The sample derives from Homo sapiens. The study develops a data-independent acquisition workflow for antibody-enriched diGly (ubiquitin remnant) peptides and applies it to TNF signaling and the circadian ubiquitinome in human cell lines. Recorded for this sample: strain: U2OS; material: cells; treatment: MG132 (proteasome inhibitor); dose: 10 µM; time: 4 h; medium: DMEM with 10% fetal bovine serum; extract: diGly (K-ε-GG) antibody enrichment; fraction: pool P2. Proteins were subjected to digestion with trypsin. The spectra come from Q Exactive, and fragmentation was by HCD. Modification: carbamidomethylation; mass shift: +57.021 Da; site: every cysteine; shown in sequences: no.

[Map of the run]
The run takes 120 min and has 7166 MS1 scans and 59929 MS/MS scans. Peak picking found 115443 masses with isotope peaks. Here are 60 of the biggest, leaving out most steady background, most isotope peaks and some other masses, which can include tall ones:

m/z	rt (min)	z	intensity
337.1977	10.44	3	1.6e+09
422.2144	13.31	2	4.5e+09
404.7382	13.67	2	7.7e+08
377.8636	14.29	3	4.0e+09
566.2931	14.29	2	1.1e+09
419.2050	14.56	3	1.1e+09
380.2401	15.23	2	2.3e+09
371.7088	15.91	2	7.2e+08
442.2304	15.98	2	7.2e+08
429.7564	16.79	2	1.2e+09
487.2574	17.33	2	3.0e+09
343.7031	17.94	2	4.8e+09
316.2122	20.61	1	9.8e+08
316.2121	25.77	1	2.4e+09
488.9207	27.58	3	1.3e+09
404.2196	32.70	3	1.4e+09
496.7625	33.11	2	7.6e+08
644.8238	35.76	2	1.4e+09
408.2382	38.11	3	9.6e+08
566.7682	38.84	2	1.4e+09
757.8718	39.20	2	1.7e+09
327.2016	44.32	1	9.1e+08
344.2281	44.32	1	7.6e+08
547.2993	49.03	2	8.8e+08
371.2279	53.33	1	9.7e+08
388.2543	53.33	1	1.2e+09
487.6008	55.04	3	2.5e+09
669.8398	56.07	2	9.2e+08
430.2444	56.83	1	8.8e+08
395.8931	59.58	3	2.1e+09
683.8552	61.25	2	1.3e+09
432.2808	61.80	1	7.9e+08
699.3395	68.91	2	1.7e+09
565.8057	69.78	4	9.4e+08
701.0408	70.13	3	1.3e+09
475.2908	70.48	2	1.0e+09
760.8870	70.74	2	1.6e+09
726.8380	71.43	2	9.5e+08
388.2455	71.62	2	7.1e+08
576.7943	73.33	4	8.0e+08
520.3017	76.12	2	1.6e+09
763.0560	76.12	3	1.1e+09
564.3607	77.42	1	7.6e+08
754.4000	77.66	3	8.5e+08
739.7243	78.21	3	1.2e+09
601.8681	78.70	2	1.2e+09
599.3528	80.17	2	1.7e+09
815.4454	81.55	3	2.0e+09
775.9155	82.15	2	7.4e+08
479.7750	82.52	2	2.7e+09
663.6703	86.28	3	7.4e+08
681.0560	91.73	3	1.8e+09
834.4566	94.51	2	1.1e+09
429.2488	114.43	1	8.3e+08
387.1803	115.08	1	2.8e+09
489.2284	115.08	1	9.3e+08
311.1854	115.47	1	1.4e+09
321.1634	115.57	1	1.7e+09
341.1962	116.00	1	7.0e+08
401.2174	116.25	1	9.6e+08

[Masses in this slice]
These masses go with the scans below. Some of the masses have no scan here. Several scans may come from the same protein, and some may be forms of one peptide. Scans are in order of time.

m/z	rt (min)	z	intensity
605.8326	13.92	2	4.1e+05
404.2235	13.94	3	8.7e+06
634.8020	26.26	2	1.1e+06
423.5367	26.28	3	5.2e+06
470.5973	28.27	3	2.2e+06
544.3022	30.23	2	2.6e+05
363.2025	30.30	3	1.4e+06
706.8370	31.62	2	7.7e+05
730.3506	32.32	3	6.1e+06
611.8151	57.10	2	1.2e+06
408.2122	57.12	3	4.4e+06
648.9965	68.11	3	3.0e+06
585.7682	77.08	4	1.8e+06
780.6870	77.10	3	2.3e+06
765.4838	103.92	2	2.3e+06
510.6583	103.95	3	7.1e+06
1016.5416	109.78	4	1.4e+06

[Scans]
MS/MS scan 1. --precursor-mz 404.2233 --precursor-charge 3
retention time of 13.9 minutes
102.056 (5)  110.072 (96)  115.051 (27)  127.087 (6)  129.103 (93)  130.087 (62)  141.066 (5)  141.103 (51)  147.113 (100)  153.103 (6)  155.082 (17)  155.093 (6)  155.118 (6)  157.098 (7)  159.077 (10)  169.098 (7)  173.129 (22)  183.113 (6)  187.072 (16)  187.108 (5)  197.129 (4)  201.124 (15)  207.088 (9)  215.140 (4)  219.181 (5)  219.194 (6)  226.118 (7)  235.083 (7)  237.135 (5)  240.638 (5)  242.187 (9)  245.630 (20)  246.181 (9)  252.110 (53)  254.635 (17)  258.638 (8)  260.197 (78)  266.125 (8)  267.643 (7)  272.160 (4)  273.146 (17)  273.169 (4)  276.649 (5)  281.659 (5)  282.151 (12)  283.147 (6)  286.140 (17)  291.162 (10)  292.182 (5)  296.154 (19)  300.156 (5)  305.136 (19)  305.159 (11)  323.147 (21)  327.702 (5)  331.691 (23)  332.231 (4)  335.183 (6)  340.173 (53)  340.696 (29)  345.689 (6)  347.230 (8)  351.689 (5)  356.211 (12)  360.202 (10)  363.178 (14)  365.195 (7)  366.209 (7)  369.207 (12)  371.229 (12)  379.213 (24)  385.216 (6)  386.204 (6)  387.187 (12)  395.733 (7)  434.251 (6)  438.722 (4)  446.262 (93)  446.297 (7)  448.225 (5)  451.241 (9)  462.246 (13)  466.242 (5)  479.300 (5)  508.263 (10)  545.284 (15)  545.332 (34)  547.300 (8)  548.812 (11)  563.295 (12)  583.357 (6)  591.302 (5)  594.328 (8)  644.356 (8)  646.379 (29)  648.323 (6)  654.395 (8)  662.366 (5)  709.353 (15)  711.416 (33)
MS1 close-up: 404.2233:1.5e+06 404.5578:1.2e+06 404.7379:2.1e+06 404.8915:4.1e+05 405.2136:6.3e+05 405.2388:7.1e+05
Peak annotations: y1 = 147.113, y2 = 260.197, y4 = 446.262, y5 = 545.332, y5^2 = 273.169, y6 = 646.379, b2 = 252.110, b3 = 323.147, b4^2 = 283.147, y1-18 = 129.103, y1-17 = 130.087, y2-18 = 242.187, y3-18 = 371.229, b2-17 = 235.083, b3-18 = 305.136, b5-18 = 648.323, int(VGE) = 286.140, int(GEI) = 300.156, int(TVGE) = 387.187, immonium E = 102.056, immonium H = 110.072
Possible identities: {"HNAK(+114.04)TVGEIK": "99%"}
Source protein: Vacuolar protein sorting-associated protein 33A (VPS33A, Q96AX1)

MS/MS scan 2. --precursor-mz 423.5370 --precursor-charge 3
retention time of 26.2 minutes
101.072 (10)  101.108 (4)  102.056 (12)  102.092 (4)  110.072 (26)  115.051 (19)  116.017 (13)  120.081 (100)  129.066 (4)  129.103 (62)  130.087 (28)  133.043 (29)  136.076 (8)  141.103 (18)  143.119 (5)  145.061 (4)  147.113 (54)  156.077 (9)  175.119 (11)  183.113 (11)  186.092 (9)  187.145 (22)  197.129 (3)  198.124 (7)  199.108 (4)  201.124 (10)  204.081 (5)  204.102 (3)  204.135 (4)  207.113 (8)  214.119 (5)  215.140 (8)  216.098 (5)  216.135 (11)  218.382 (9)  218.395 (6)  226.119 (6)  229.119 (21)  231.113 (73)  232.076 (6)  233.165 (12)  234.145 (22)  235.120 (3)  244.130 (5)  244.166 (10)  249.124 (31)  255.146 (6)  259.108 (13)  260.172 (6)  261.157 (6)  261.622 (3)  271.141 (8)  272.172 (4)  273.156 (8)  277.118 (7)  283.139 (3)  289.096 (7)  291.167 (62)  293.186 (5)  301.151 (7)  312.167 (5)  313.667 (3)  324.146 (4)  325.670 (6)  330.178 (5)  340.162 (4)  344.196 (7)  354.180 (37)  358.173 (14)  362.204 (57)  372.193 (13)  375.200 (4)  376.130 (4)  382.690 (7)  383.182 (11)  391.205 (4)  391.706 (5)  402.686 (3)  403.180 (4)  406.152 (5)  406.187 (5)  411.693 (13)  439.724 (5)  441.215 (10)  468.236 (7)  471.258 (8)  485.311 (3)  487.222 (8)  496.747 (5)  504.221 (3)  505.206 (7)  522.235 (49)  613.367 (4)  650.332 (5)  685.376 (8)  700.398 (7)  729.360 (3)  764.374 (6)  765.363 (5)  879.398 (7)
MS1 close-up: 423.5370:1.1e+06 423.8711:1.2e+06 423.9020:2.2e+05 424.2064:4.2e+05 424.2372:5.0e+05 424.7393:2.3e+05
Peak annotations: y1 = 147.113, y2 = 234.145, y3 = 291.167, y4 = 362.204, y5 = 522.235, y5^2 = 261.622, y6 = 764.374, y6^2 = 382.690, y7 = 879.398, y8^2 = 496.747, b2 = 277.118, y1-18 = 129.103, y1-17 = 130.087, y2-18 = 216.135, y3-18 = 273.156, y4-18 = 344.196, y5-18 = 504.221, y5-17 = 505.206, b2-18 = 259.108, b3-18 = 372.193, b4-18 = 487.222, b5-18 = 729.360, a1 = 102.056, a2 = 249.124, int(AG-28) = 101.072, int(AG) = 129.066, int(GS) = 145.061, int(LD-28) = 201.124, int(CA-28) = 204.081, int(AGS) = 216.098, int(LD) = 229.119, int(CA) = 232.076, int(CAG) = 289.096, int(DK(+114.04)-28) = 330.178, int(DK(+114.04)) = 358.173, int(CAGS) = 376.130, int(LDK(+114.04)) = 471.258, immonium K = 101.108, immonium F = 120.081, immonium C(cam) = 133.043
Possible identities: {"EFLDK(+114.04)CAGSK": "99%"}
Source protein: Vacuolar protein sorting-associated protein 33A (VPS33A, Q96AX1)

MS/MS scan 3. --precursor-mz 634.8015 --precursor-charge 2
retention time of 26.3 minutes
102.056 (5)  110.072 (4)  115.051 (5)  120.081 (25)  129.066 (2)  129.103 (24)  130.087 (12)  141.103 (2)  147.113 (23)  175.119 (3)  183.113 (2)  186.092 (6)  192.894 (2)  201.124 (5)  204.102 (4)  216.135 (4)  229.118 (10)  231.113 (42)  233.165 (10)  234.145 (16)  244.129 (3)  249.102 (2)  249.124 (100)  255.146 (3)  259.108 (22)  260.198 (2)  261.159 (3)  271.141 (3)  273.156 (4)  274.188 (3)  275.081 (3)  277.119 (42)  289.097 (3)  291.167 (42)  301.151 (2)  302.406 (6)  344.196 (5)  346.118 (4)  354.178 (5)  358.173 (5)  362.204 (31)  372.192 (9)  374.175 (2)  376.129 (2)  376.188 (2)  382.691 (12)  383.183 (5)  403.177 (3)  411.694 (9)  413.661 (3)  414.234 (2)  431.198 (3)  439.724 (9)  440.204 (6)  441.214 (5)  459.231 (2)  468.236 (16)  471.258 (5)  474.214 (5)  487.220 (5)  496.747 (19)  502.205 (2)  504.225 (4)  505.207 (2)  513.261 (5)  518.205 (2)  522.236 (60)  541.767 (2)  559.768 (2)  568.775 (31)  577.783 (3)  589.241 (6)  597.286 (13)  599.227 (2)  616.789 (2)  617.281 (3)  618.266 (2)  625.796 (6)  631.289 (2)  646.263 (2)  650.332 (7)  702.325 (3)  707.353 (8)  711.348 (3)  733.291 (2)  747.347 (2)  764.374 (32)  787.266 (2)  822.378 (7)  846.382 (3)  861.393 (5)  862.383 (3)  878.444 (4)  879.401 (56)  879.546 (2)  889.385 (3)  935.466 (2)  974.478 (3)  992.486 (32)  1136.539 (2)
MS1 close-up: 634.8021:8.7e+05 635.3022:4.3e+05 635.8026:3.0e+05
The same neutral mass as scan 2, at another charge and at about the same time. Shared peaks include that scan's y2, y3, y4, y5, y6, y6^2, y7 and y8^2.
Peak annotations: y1 = 147.113, y2 = 234.145, y3 = 291.167, y4 = 362.204, y5 = 522.236, y6 = 764.374, y6^2 = 382.691, y7 = 879.401, y7^2 = 440.204, y8 = 992.486, y8^2 = 496.747, b2 = 277.119, y1-18 = 129.103, y1-17 = 130.087, y2-18 = 216.135, y3-18 = 273.156, y4-18 = 344.196, y5-18 = 504.225, y5-17 = 505.207, y6-17 = 747.347, y6-17^2 = 374.175, y7-18 = 861.393, y7-17 = 862.383, y7-18^2 = 431.198, y8-18 = 974.478, b2-18 = 259.108, b3-18 = 372.192, b4-18 = 487.220, b6-18 = 889.385, a1 = 102.056, a2 = 249.124, precursor-18^2 = 625.796, int(AG) = 129.066, int(LD-28) = 201.124, int(LD) = 229.118, int(FL-28) = 233.165, int(FL) = 261.159, int(CAG) = 289.097, int(DK(+114.04)) = 358.173, int(CAGS) = 376.129, int(FLD) = 376.188, int(K(+114.04)C) = 403.177, int(LDK(+114.04)) = 471.258, int(K(+114.04)CA) = 474.214, int(DK(+114.04)C) = 518.205, int(DK(+114.04)CA) = 589.241, int(LDK(+114.04)C) = 631.289, immonium F = 120.081
Possible identities: {"EFLDK(+114.04)CAGSK": "99%"}
Source protein: Vacuolar protein sorting-associated protein 33A (VPS33A, Q96AX1)

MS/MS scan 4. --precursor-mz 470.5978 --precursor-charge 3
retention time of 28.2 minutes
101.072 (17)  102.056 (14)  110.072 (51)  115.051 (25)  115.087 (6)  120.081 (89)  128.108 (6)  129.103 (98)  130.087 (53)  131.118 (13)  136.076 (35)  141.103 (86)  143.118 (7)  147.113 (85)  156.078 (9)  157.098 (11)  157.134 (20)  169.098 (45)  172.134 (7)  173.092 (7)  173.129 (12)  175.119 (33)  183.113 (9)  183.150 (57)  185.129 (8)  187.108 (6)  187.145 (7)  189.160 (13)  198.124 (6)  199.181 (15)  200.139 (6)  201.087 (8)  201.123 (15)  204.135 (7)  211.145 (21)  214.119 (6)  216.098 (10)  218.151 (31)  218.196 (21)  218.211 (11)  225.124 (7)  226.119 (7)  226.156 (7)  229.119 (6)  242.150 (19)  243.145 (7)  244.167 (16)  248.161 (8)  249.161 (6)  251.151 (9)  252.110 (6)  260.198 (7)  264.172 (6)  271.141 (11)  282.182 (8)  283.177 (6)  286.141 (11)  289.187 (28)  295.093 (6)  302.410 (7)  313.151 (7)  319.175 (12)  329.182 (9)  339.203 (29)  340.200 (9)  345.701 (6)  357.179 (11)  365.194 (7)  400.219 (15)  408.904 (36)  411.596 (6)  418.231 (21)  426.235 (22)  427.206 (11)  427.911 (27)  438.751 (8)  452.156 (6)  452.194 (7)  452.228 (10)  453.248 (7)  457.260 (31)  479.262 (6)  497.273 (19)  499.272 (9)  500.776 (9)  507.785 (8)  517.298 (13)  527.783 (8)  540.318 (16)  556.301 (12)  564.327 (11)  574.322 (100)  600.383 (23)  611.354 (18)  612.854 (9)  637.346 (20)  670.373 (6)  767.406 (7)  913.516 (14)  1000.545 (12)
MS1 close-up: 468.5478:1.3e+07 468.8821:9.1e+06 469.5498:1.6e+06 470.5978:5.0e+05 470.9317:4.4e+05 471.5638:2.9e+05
Peak annotations: y1 = 147.113, y2 = 218.151, y3 = 289.187, y4 = 418.231, y5 = 517.298, y6 = 574.322, y8 = 913.516, y8^2 = 457.260, y9 = 1000.545, y9^2 = 500.776, b2 = 169.098, b3 = 282.182, b5 = 497.273, y1-18 = 129.103, y1-17 = 130.087, y2-18 = 200.139, y2-17 = 201.123, y4-18 = 400.219, b3-18 = 264.172, b5-18 = 479.262, a2 = 141.103, int(GVE) = 286.141, int(QSP) = 313.151, int(IQS) = 329.182, int(PIQ) = 339.203, int(GVEA) = 357.179, int(PIQS) = 426.235, immonium Q = 101.072, immonium E = 102.056
Possible identities: {"APIQSPK(+114.04)GVEAAK": "99%"}
Source protein: Zinc finger ZZ-type and EF-hand domain-containing protein 1 (ZZEF1, O43149)

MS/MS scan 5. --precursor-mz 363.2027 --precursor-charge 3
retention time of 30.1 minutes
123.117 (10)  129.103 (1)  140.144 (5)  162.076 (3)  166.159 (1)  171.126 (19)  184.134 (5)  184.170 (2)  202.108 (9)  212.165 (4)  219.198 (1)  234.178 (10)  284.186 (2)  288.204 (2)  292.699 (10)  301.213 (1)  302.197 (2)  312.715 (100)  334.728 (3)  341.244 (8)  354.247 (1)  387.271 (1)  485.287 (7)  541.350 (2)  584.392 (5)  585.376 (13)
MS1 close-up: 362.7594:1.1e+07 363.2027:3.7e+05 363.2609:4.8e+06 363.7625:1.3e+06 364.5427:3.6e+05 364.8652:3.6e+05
Peak annotations: y2 = 288.204, y3 = 387.271
Possible identities: {"M(+15.99)K(+114.04)PDVVLR": "90%"}
Source protein: Zinc finger ZZ-type and EF-hand domain-containing protein 1 (ZZEF1, O43149)

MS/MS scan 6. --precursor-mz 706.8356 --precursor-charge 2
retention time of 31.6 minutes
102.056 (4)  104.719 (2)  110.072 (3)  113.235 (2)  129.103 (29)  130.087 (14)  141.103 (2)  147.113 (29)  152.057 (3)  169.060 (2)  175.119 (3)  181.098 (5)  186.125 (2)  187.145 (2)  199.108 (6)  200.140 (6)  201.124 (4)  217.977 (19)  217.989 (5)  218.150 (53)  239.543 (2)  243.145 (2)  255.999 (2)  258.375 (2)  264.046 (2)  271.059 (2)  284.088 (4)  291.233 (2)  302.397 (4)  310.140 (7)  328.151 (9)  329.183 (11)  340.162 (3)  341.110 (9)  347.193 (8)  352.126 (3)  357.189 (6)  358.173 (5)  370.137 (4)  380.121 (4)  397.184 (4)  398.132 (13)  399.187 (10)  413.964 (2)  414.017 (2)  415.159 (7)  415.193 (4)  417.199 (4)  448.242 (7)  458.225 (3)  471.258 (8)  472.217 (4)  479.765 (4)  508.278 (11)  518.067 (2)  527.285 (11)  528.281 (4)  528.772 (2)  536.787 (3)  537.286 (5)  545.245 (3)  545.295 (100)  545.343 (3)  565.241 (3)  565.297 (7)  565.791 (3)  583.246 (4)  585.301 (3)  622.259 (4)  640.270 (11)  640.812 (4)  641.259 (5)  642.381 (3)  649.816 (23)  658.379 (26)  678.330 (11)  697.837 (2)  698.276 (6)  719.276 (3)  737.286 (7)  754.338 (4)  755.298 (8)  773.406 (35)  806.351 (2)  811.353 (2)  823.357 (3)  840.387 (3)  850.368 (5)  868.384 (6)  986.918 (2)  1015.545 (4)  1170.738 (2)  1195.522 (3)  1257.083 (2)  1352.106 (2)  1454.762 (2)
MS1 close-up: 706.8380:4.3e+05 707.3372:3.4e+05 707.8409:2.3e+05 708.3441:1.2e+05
Peak annotations: y1 = 147.113, y2 = 218.150, y3 = 347.193, y4 = 448.242, y5 = 545.295, y6 = 658.379, y7 = 773.406, y8 = 1015.545, y8^2 = 508.278, y9^2 = 536.787, y10^2 = 565.297, b2 = 169.060, b3 = 284.088, b4 = 341.110, b5 = 398.132, b6 = 640.270, b7 = 755.298, b8 = 868.384, b11 = 1195.522, y1-18 = 129.103, y1-17 = 130.087, y2-18 = 200.140, y2-17 = 201.124, y3-18 = 329.183, y5-18 = 527.285, b5-18 = 380.121, b6-18 = 622.259, b7-18 = 737.286, b8-18 = 850.368, a5 = 370.137, a8 = 840.387, precursor-18^2 = 697.837, int(PT-18) = 181.098, int(PT) = 199.108, int(PTE-18) = 310.140, int(PTE) = 328.151, int(GGK(+114.04)) = 357.189, int(K(+114.04)D) = 358.173, int(PTEA) = 399.187, int(GK(+114.04)D) = 415.193, int(K(+114.04)DL) = 471.258, int(DGGK(+114.04)) = 472.217, int(GK(+114.04)DL) = 528.281, immonium E = 102.056
Possible identities: {"(-17.03)-QGDGGK(+114.04)DLPTEAK": "99%"}
Source protein: Vacuolar protein sorting-associated protein 33A (VPS33A, Q96AX1)

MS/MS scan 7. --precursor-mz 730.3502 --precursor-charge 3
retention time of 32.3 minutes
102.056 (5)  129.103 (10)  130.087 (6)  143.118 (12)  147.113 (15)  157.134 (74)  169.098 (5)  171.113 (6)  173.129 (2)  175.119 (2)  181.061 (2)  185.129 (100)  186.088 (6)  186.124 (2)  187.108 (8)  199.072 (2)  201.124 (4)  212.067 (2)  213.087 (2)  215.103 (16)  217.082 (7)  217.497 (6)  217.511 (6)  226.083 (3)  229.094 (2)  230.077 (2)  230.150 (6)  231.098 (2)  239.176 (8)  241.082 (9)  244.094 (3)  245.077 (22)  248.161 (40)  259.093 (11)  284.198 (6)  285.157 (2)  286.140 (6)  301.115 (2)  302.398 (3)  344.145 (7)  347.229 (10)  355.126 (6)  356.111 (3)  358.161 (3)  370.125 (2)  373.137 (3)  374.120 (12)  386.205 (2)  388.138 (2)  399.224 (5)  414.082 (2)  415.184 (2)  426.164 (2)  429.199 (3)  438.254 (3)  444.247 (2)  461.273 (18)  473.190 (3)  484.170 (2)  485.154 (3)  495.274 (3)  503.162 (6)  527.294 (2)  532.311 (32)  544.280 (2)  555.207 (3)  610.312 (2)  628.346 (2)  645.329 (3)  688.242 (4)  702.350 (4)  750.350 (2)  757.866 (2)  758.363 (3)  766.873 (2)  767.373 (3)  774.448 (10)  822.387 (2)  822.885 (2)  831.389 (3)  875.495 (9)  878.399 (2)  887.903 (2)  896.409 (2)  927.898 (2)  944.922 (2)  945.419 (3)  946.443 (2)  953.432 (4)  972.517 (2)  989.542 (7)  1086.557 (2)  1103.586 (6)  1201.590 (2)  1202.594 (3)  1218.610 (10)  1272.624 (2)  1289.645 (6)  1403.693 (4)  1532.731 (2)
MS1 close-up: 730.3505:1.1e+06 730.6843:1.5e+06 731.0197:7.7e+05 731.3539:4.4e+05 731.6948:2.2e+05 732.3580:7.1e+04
Peak annotations: y1 = 147.113, y2 = 248.161, y3 = 347.229, y4 = 461.273, y5 = 532.311, y6 = 774.448, y7 = 875.495, y7^2 = 438.254, y8 = 989.542, y8^2 = 495.274, y9 = 1103.586, y10 = 1218.610, y11 = 1289.645, y11^2 = 645.329, y12 = 1403.693, y12^2 = 702.350, y13 = 1532.731, y13^2 = 766.873, y14^2 = 831.389, y16^2 = 953.432, b2 = 185.129, b3 = 284.198, b4 = 399.224, y1-18 = 129.103, y1-17 = 130.087, y2-18 = 230.150, y4-17 = 444.247, y8-17 = 972.517, y9-17 = 1086.557, y10-17 = 1201.590, y11-17 = 1272.624, y13-18^2 = 757.866, y13-17^2 = 758.363, y14-18^2 = 822.387, y14-17^2 = 822.885, y16-17^2 = 944.922, a2 = 157.134, int(AV-28) = 143.118, int(AV) = 171.113, int(VT-28) = 173.129, int(NA) = 186.088, int(VD-28) = 187.108, int(VT) = 201.124, int(VD) = 215.103, int(DE-28) = 217.082, int(EN-18) = 226.083, int(NN) = 229.094, int(DN) = 230.077, int(EE-28) = 231.098, int(EE-18) = 241.082, int(EN) = 244.094, int(DE) = 245.077, int(EE) = 259.093, int(ANV) = 285.157, int(AVD) = 286.140, int(NAD) = 301.115, int(VDE) = 344.145, int(EEN-18) = 355.126, int(DEE-18) = 356.111, int(EEE-18) = 370.125, int(EEN) = 373.137, int(DEE) = 374.120, int(ANVT) = 386.205, int(EEE) = 388.138, int(AVDE) = 415.184, int(VDEE) = 473.190, int(DEEE) = 503.162, int(K(+114.04)ANV) = 527.294, immonium E = 102.056, y13^2 13C = 767.373, y16-17^2 13C = 945.419, y10-17 13C = 1202.594
Possible identities: {"LAVDEEENADNNTK(+114.04)ANVTK": "99%"}
Source protein: Transferrin receptor protein 1 (TFRC, P02786)

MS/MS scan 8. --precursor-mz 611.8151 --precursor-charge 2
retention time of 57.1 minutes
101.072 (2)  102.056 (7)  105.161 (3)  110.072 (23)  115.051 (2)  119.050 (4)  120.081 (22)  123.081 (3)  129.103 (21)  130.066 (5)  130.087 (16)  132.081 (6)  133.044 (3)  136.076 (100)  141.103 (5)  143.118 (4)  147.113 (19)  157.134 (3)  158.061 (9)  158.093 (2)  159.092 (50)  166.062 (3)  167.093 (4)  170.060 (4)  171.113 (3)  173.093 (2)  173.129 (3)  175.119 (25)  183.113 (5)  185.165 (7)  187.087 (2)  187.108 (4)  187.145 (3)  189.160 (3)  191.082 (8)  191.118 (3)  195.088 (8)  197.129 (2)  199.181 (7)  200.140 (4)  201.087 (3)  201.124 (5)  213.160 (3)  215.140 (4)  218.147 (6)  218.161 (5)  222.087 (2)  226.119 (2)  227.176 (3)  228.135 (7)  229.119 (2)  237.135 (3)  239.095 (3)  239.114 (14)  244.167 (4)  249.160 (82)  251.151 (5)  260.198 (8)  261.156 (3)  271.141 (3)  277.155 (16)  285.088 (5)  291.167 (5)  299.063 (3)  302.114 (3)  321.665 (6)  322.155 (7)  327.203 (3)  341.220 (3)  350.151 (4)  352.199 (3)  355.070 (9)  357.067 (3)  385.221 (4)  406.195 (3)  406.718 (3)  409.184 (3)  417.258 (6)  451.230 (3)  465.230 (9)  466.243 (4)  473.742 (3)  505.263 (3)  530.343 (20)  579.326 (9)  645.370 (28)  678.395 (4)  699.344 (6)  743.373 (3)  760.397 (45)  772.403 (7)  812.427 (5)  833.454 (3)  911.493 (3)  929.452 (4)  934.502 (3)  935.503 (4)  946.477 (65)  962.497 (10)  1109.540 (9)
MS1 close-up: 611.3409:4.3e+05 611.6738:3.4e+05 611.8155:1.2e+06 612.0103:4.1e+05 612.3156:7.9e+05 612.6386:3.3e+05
Peak annotations: y1 = 175.119, y2 = 417.258, y3 = 530.343, y4 = 645.370, y5 = 760.397, y6 = 946.477, y6^2 = 473.742, y7 = 1109.540, b2 = 277.155, y1-17 = 158.093, y5-17 = 743.373, y6-17 = 929.452, y6-17^2 = 465.230, a2 = 249.160, int(DL-28) = 201.124, int(DL) = 229.119, int(WD) = 302.114, int(YW-28) = 322.155, int(YW) = 350.151, immonium Y = 136.076, immonium W = 159.092
Possible identities: {"LYWDDLK(+114.04)R": "99%"}
Source protein: Transferrin receptor protein 1 (TFRC, P02786)

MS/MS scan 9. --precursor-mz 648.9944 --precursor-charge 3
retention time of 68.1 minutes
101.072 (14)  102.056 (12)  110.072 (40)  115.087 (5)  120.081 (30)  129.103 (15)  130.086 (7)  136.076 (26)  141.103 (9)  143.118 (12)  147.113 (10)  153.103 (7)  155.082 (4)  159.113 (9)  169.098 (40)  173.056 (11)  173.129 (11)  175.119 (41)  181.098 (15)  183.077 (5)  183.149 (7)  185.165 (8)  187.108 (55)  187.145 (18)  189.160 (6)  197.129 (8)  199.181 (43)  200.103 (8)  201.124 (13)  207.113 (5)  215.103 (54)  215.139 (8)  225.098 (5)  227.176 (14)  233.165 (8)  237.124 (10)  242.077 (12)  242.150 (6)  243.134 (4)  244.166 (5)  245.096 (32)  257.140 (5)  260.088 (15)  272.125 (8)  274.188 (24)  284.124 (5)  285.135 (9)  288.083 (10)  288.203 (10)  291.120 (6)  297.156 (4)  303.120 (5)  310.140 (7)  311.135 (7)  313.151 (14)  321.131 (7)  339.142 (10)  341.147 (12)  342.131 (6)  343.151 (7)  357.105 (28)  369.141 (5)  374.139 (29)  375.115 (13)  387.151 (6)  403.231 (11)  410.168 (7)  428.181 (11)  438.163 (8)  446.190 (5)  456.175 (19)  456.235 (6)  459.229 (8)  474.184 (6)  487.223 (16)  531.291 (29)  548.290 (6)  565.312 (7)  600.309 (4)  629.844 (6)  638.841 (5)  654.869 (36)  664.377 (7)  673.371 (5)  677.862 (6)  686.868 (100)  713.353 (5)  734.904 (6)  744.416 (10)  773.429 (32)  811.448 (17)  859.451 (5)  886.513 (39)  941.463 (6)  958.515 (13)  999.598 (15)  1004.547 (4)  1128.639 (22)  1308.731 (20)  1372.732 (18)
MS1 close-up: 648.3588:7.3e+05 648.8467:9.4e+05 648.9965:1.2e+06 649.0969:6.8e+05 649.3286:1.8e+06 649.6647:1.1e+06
Peak annotations: y1 = 175.119, y2 = 274.188, y3 = 403.231, y4 = 531.291, y5 = 773.429, y6 = 886.513, y7 = 999.598, y8 = 1128.639, y10 = 1372.732, y10^2 = 686.868, b2 = 215.103, b3 = 272.125, b4 = 387.151, b5 = 474.184, y4-18^2 = 257.140, y10-64 = 1308.731, y10-64^2 = 654.869, y10-18^2 = 677.862, b4-18 = 369.141, b5-18 = 456.175, a2 = 187.108, a5 = 446.190, int(GDS-18) = 242.077, int(GDS) = 260.088, int(DGD) = 288.083, int(PM(+15.99)E) = 374.139, int(DGDS) = 375.115, int(PM(+15.99)EI) = 487.223, int(PM(+15.99)EIL) = 600.309, immonium Q = 101.072, immonium E = 102.056
Possible identities: {"VDGDSVPM(+15.99)EILK(+114.04)QEVR": "99%"}
Source protein: Zinc finger ZZ-type and EF-hand domain-containing protein 1 (ZZEF1, O43149)

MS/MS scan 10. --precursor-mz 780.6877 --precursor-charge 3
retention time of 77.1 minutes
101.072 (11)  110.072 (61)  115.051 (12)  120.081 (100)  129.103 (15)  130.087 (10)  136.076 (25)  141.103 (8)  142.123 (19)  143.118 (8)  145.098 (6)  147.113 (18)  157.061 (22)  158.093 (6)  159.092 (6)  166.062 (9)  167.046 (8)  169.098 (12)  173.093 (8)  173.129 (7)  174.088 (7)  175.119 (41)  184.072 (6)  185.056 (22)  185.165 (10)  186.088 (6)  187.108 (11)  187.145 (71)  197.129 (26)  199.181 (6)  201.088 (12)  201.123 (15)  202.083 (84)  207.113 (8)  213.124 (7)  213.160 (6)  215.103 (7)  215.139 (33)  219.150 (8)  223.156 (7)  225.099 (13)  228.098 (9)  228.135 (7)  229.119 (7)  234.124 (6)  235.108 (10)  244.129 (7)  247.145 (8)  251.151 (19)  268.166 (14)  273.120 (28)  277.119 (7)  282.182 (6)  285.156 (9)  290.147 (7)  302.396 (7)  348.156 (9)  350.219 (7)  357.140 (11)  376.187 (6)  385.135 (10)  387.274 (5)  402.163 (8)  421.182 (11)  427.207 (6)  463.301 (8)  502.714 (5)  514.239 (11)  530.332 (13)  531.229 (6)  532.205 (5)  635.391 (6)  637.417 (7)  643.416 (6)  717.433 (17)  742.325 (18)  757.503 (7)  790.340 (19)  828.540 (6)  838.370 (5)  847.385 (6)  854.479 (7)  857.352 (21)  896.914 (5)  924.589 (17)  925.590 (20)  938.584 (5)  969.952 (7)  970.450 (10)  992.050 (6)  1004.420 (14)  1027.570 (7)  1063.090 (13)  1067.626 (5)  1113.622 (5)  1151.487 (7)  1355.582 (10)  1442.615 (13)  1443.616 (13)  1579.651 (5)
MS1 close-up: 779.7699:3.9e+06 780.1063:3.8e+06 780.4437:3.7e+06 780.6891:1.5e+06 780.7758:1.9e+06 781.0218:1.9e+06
Peak annotations: y1 = 175.119, y2 = 290.147, y3 = 427.207, y4 = 514.239, y6 = 742.325, y7 = 857.352, y8 = 1004.420, y8^2 = 502.714, y9 = 1151.487, y11 = 1355.582, y12 = 1442.615, y13^2 = 790.340, y16^2 = 969.952, b2 = 202.083, b3 = 273.120, b4 = 402.163, y1-17 = 158.093, y14-17^2 = 838.370, b2-18 = 184.072, b2-17 = 185.056, b4-17 = 385.135, b5-17 = 532.205, a2 = 174.088, int(AEF) = 348.156, int(VIH) = 350.219, int(EFV) = 376.187, immonium H = 110.072, immonium F = 120.081, y16^2 13C = 970.450, y12 13C = 1443.616
Possible identities: {"SNAEFVIHSGFFFDNNSHDR": "99%"}
Source protein: Actin-histidine N-methyltransferase (SETD3, Q86TU7)

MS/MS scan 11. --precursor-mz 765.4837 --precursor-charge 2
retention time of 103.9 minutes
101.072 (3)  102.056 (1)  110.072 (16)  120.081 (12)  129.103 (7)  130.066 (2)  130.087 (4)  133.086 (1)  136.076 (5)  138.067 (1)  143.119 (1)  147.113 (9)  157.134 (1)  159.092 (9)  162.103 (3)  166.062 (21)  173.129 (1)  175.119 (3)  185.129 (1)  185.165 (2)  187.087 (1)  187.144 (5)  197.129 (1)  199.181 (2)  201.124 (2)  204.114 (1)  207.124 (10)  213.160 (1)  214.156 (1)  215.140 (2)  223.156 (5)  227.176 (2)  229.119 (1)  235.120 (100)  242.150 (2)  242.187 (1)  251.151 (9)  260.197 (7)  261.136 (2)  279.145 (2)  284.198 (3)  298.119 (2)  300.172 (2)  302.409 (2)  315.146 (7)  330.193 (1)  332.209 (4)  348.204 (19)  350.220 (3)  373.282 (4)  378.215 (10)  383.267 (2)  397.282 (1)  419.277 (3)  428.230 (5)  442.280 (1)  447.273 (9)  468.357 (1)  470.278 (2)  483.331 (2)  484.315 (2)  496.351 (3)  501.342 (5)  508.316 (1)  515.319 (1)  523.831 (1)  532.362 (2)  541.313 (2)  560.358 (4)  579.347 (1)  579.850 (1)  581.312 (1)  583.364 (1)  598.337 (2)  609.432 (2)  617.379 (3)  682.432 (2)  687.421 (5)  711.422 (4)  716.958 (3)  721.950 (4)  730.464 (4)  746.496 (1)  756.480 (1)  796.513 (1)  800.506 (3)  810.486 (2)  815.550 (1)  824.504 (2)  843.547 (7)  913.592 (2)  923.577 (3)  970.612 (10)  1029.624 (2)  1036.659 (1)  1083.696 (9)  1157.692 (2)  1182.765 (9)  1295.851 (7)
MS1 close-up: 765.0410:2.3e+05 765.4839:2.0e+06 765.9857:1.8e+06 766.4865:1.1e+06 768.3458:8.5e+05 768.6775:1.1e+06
Peak annotations: y1 = 147.113, y2 = 260.197, y3 = 373.282, y4 = 501.342, y5 = 687.421, y6 = 800.506, y7 = 913.592, y8 = 970.612, y9 = 1083.696, y10 = 1182.765, y11 = 1295.851, y12^2 = 716.958, b2 = 235.120, b3 = 348.204, b4 = 447.273, b5 = 560.358, b6 = 617.379, b7 = 730.464, b8 = 843.547, b9 = 1029.624, b9^2 = 515.319, b10 = 1157.692, b10^2 = 579.347, y1-18 = 129.103, y1-17 = 130.087, y2-18 = 242.187, y4-18 = 483.331, y4-17 = 484.315, b3-18 = 330.193, a2 = 207.124, a4 = 419.277, a5 = 532.362, a8 = 815.550, precursor-18^2 = 756.480, int(LV-28) = 185.165, int(LL-28) = 199.181, int(LV) = 213.160, int(QI-28) = 214.156, int(HL-28) = 223.156, int(LL) = 227.176, int(QI) = 242.150, int(HL) = 251.151, int(LGL) = 284.198, int(LW) = 300.172, int(WQ) = 315.146, int(HLV) = 350.220, int(LVLG) = 383.267, int(LGLL) = 397.282, int(LWQ) = 428.230, int(GLLW) = 470.278, int(LLWQ) = 541.313, immonium Q = 101.072, immonium H = 110.072, immonium W = 159.092, b10^2 13C = 579.850
Possible identities: {"PHLVLGLLWQIIK": "99%"}
Source protein: Plastin-1 (PLS1, Q14651) (or a close relative)

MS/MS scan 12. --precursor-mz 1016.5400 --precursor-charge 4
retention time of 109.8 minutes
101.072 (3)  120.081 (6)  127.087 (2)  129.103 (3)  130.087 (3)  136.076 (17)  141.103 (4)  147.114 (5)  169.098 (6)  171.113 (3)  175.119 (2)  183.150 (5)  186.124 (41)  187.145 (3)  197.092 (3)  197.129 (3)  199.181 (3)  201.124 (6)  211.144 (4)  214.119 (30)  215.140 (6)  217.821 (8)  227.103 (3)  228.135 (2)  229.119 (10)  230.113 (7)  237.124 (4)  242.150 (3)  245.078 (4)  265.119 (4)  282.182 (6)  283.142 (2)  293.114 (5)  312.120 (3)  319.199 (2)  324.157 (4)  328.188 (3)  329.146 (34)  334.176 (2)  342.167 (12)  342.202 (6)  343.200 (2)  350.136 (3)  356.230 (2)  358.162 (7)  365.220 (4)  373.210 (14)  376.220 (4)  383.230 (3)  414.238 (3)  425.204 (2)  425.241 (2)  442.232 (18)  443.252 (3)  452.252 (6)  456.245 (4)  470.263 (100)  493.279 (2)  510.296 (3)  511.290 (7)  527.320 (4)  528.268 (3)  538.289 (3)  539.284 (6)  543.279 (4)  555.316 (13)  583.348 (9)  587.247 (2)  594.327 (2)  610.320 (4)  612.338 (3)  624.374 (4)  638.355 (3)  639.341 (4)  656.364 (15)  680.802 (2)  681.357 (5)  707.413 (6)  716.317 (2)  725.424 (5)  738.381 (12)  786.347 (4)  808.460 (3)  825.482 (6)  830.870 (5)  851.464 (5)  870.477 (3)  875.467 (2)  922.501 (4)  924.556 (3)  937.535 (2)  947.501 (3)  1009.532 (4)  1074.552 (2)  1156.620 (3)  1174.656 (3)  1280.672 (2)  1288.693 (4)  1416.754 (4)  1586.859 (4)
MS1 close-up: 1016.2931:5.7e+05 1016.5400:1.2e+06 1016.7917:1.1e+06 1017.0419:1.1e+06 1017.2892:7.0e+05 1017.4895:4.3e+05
Peak annotations: y1 = 147.114, y3 = 373.210, y4 = 470.263, y5 = 583.348, y6 = 825.482, y7 = 924.556, y9 = 1174.656, y10 = 1288.693, y11 = 1416.754, y13 = 1586.859, y14^2 = 875.467, b2 = 214.119, b3 = 329.146, b4 = 442.232, b5 = 555.316, b6 = 656.364, b9 = 937.535, y1-18 = 129.103, y1-17 = 130.087, y4-18 = 452.252, y6-17 = 808.460, b2-17 = 197.092, b3-17 = 312.120, b4-17 = 425.204, b5-17 = 538.289, b6-18 = 638.355, b6-17 = 639.341, a2 = 186.124, a4 = 414.238, a5 = 527.320, int(GL) = 171.113, int(PL-28) = 183.150, int(LT-28) = 187.145, int(LT-18) = 197.129, int(DL-28) = 201.124, int(PL) = 211.144, int(LT) = 215.140, int(PE) = 227.103, int(DL) = 229.119, int(TQ) = 230.113, int(TY-28) = 237.124, int(QL) = 242.150, int(DE) = 245.078, int(TY) = 265.119, int(PLA) = 282.182, int(YE) = 293.114, int(PPE) = 324.157, int(VDL) = 328.188, int(IYG) = 334.176, int(DLL) = 342.202, int(TQL) = 343.200, int(YEG) = 350.136, int(K(+114.04)L) = 356.230, int(IDE) = 358.162, int(TPLA) = 383.230, int(DLLT) = 443.252, int(PLATQ) = 511.290, int(PLATQL) = 624.374, immonium Q = 101.072, immonium Y = 136.076
Possible identities: {"NVDLLTPLATQLTYEGLIDEIYGIQNSYVK(+114.04)LPPEK selected as M+1": "95%"}
Source protein: Vacuolar protein sorting-associated protein 33A (VPS33A, Q96AX1)

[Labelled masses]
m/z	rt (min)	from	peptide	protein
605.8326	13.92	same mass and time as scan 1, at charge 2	HNAK(+114.04)TVGEIK	VPS33A
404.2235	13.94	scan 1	HNAK(+114.04)TVGEIK	VPS33A
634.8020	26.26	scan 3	EFLDK(+114.04)CAGSK	VPS33A
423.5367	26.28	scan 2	EFLDK(+114.04)CAGSK	VPS33A
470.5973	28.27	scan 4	APIQSPK(+114.04)GVEAAK	ZZEF1
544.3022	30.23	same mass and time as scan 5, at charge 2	M(+15.99)K(+114.04)PDVVLR	ZZEF1
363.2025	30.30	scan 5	M(+15.99)K(+114.04)PDVVLR	ZZEF1
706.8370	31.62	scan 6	(-17.03)-QGDGGK(+114.04)DLPTEAK	VPS33A
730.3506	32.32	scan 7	LAVDEEENADNNTK(+114.04)ANVTK	TFRC
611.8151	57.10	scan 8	LYWDDLK(+114.04)R	TFRC
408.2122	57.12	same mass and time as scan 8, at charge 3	LYWDDLK(+114.04)R	TFRC
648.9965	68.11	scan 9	VDGDSVPM(+15.99)EILK(+114.04)QEVR	ZZEF1
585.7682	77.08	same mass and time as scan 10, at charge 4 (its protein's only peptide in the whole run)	SNAEFVIHSGFFFDNNSHDR	SETD3 (rests on one peptide)
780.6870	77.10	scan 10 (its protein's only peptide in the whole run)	SNAEFVIHSGFFFDNNSHDR	SETD3 (rests on one peptide)
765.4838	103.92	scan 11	PHLVLGLLWQIIK	PLS1 (or a close relative)
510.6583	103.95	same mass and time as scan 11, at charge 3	PHLVLGLLWQIIK	PLS1 (or a close relative)
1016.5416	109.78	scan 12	NVDLLTPLATQLTYEGLIDEIYGIQNSYVK(+114.04)LPPEK selected as M+1	VPS33A

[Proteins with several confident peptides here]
- Scans 1, 2, 3, 6 and 12: 4 peptides of Vacuolar protein sorting-associated protein 33A (VPS33A, Q96AX1). These scans cover residues 25-34, 233-267, 273-285 and 326-335 of its 596 residues.
- Scans 4, 5 and 9: 3 peptides of Zinc finger ZZ-type and EF-hand domain-containing protein 1 (ZZEF1, O43149). These scans cover residues 292-299, 817-829 and 842-857 of its 2961 residues.
- Scans 7 and 8: 2 peptides of Transferrin receptor protein 1 (TFRC, P02786). These scans cover residues 40-58 and 122-129 of its 760 residues.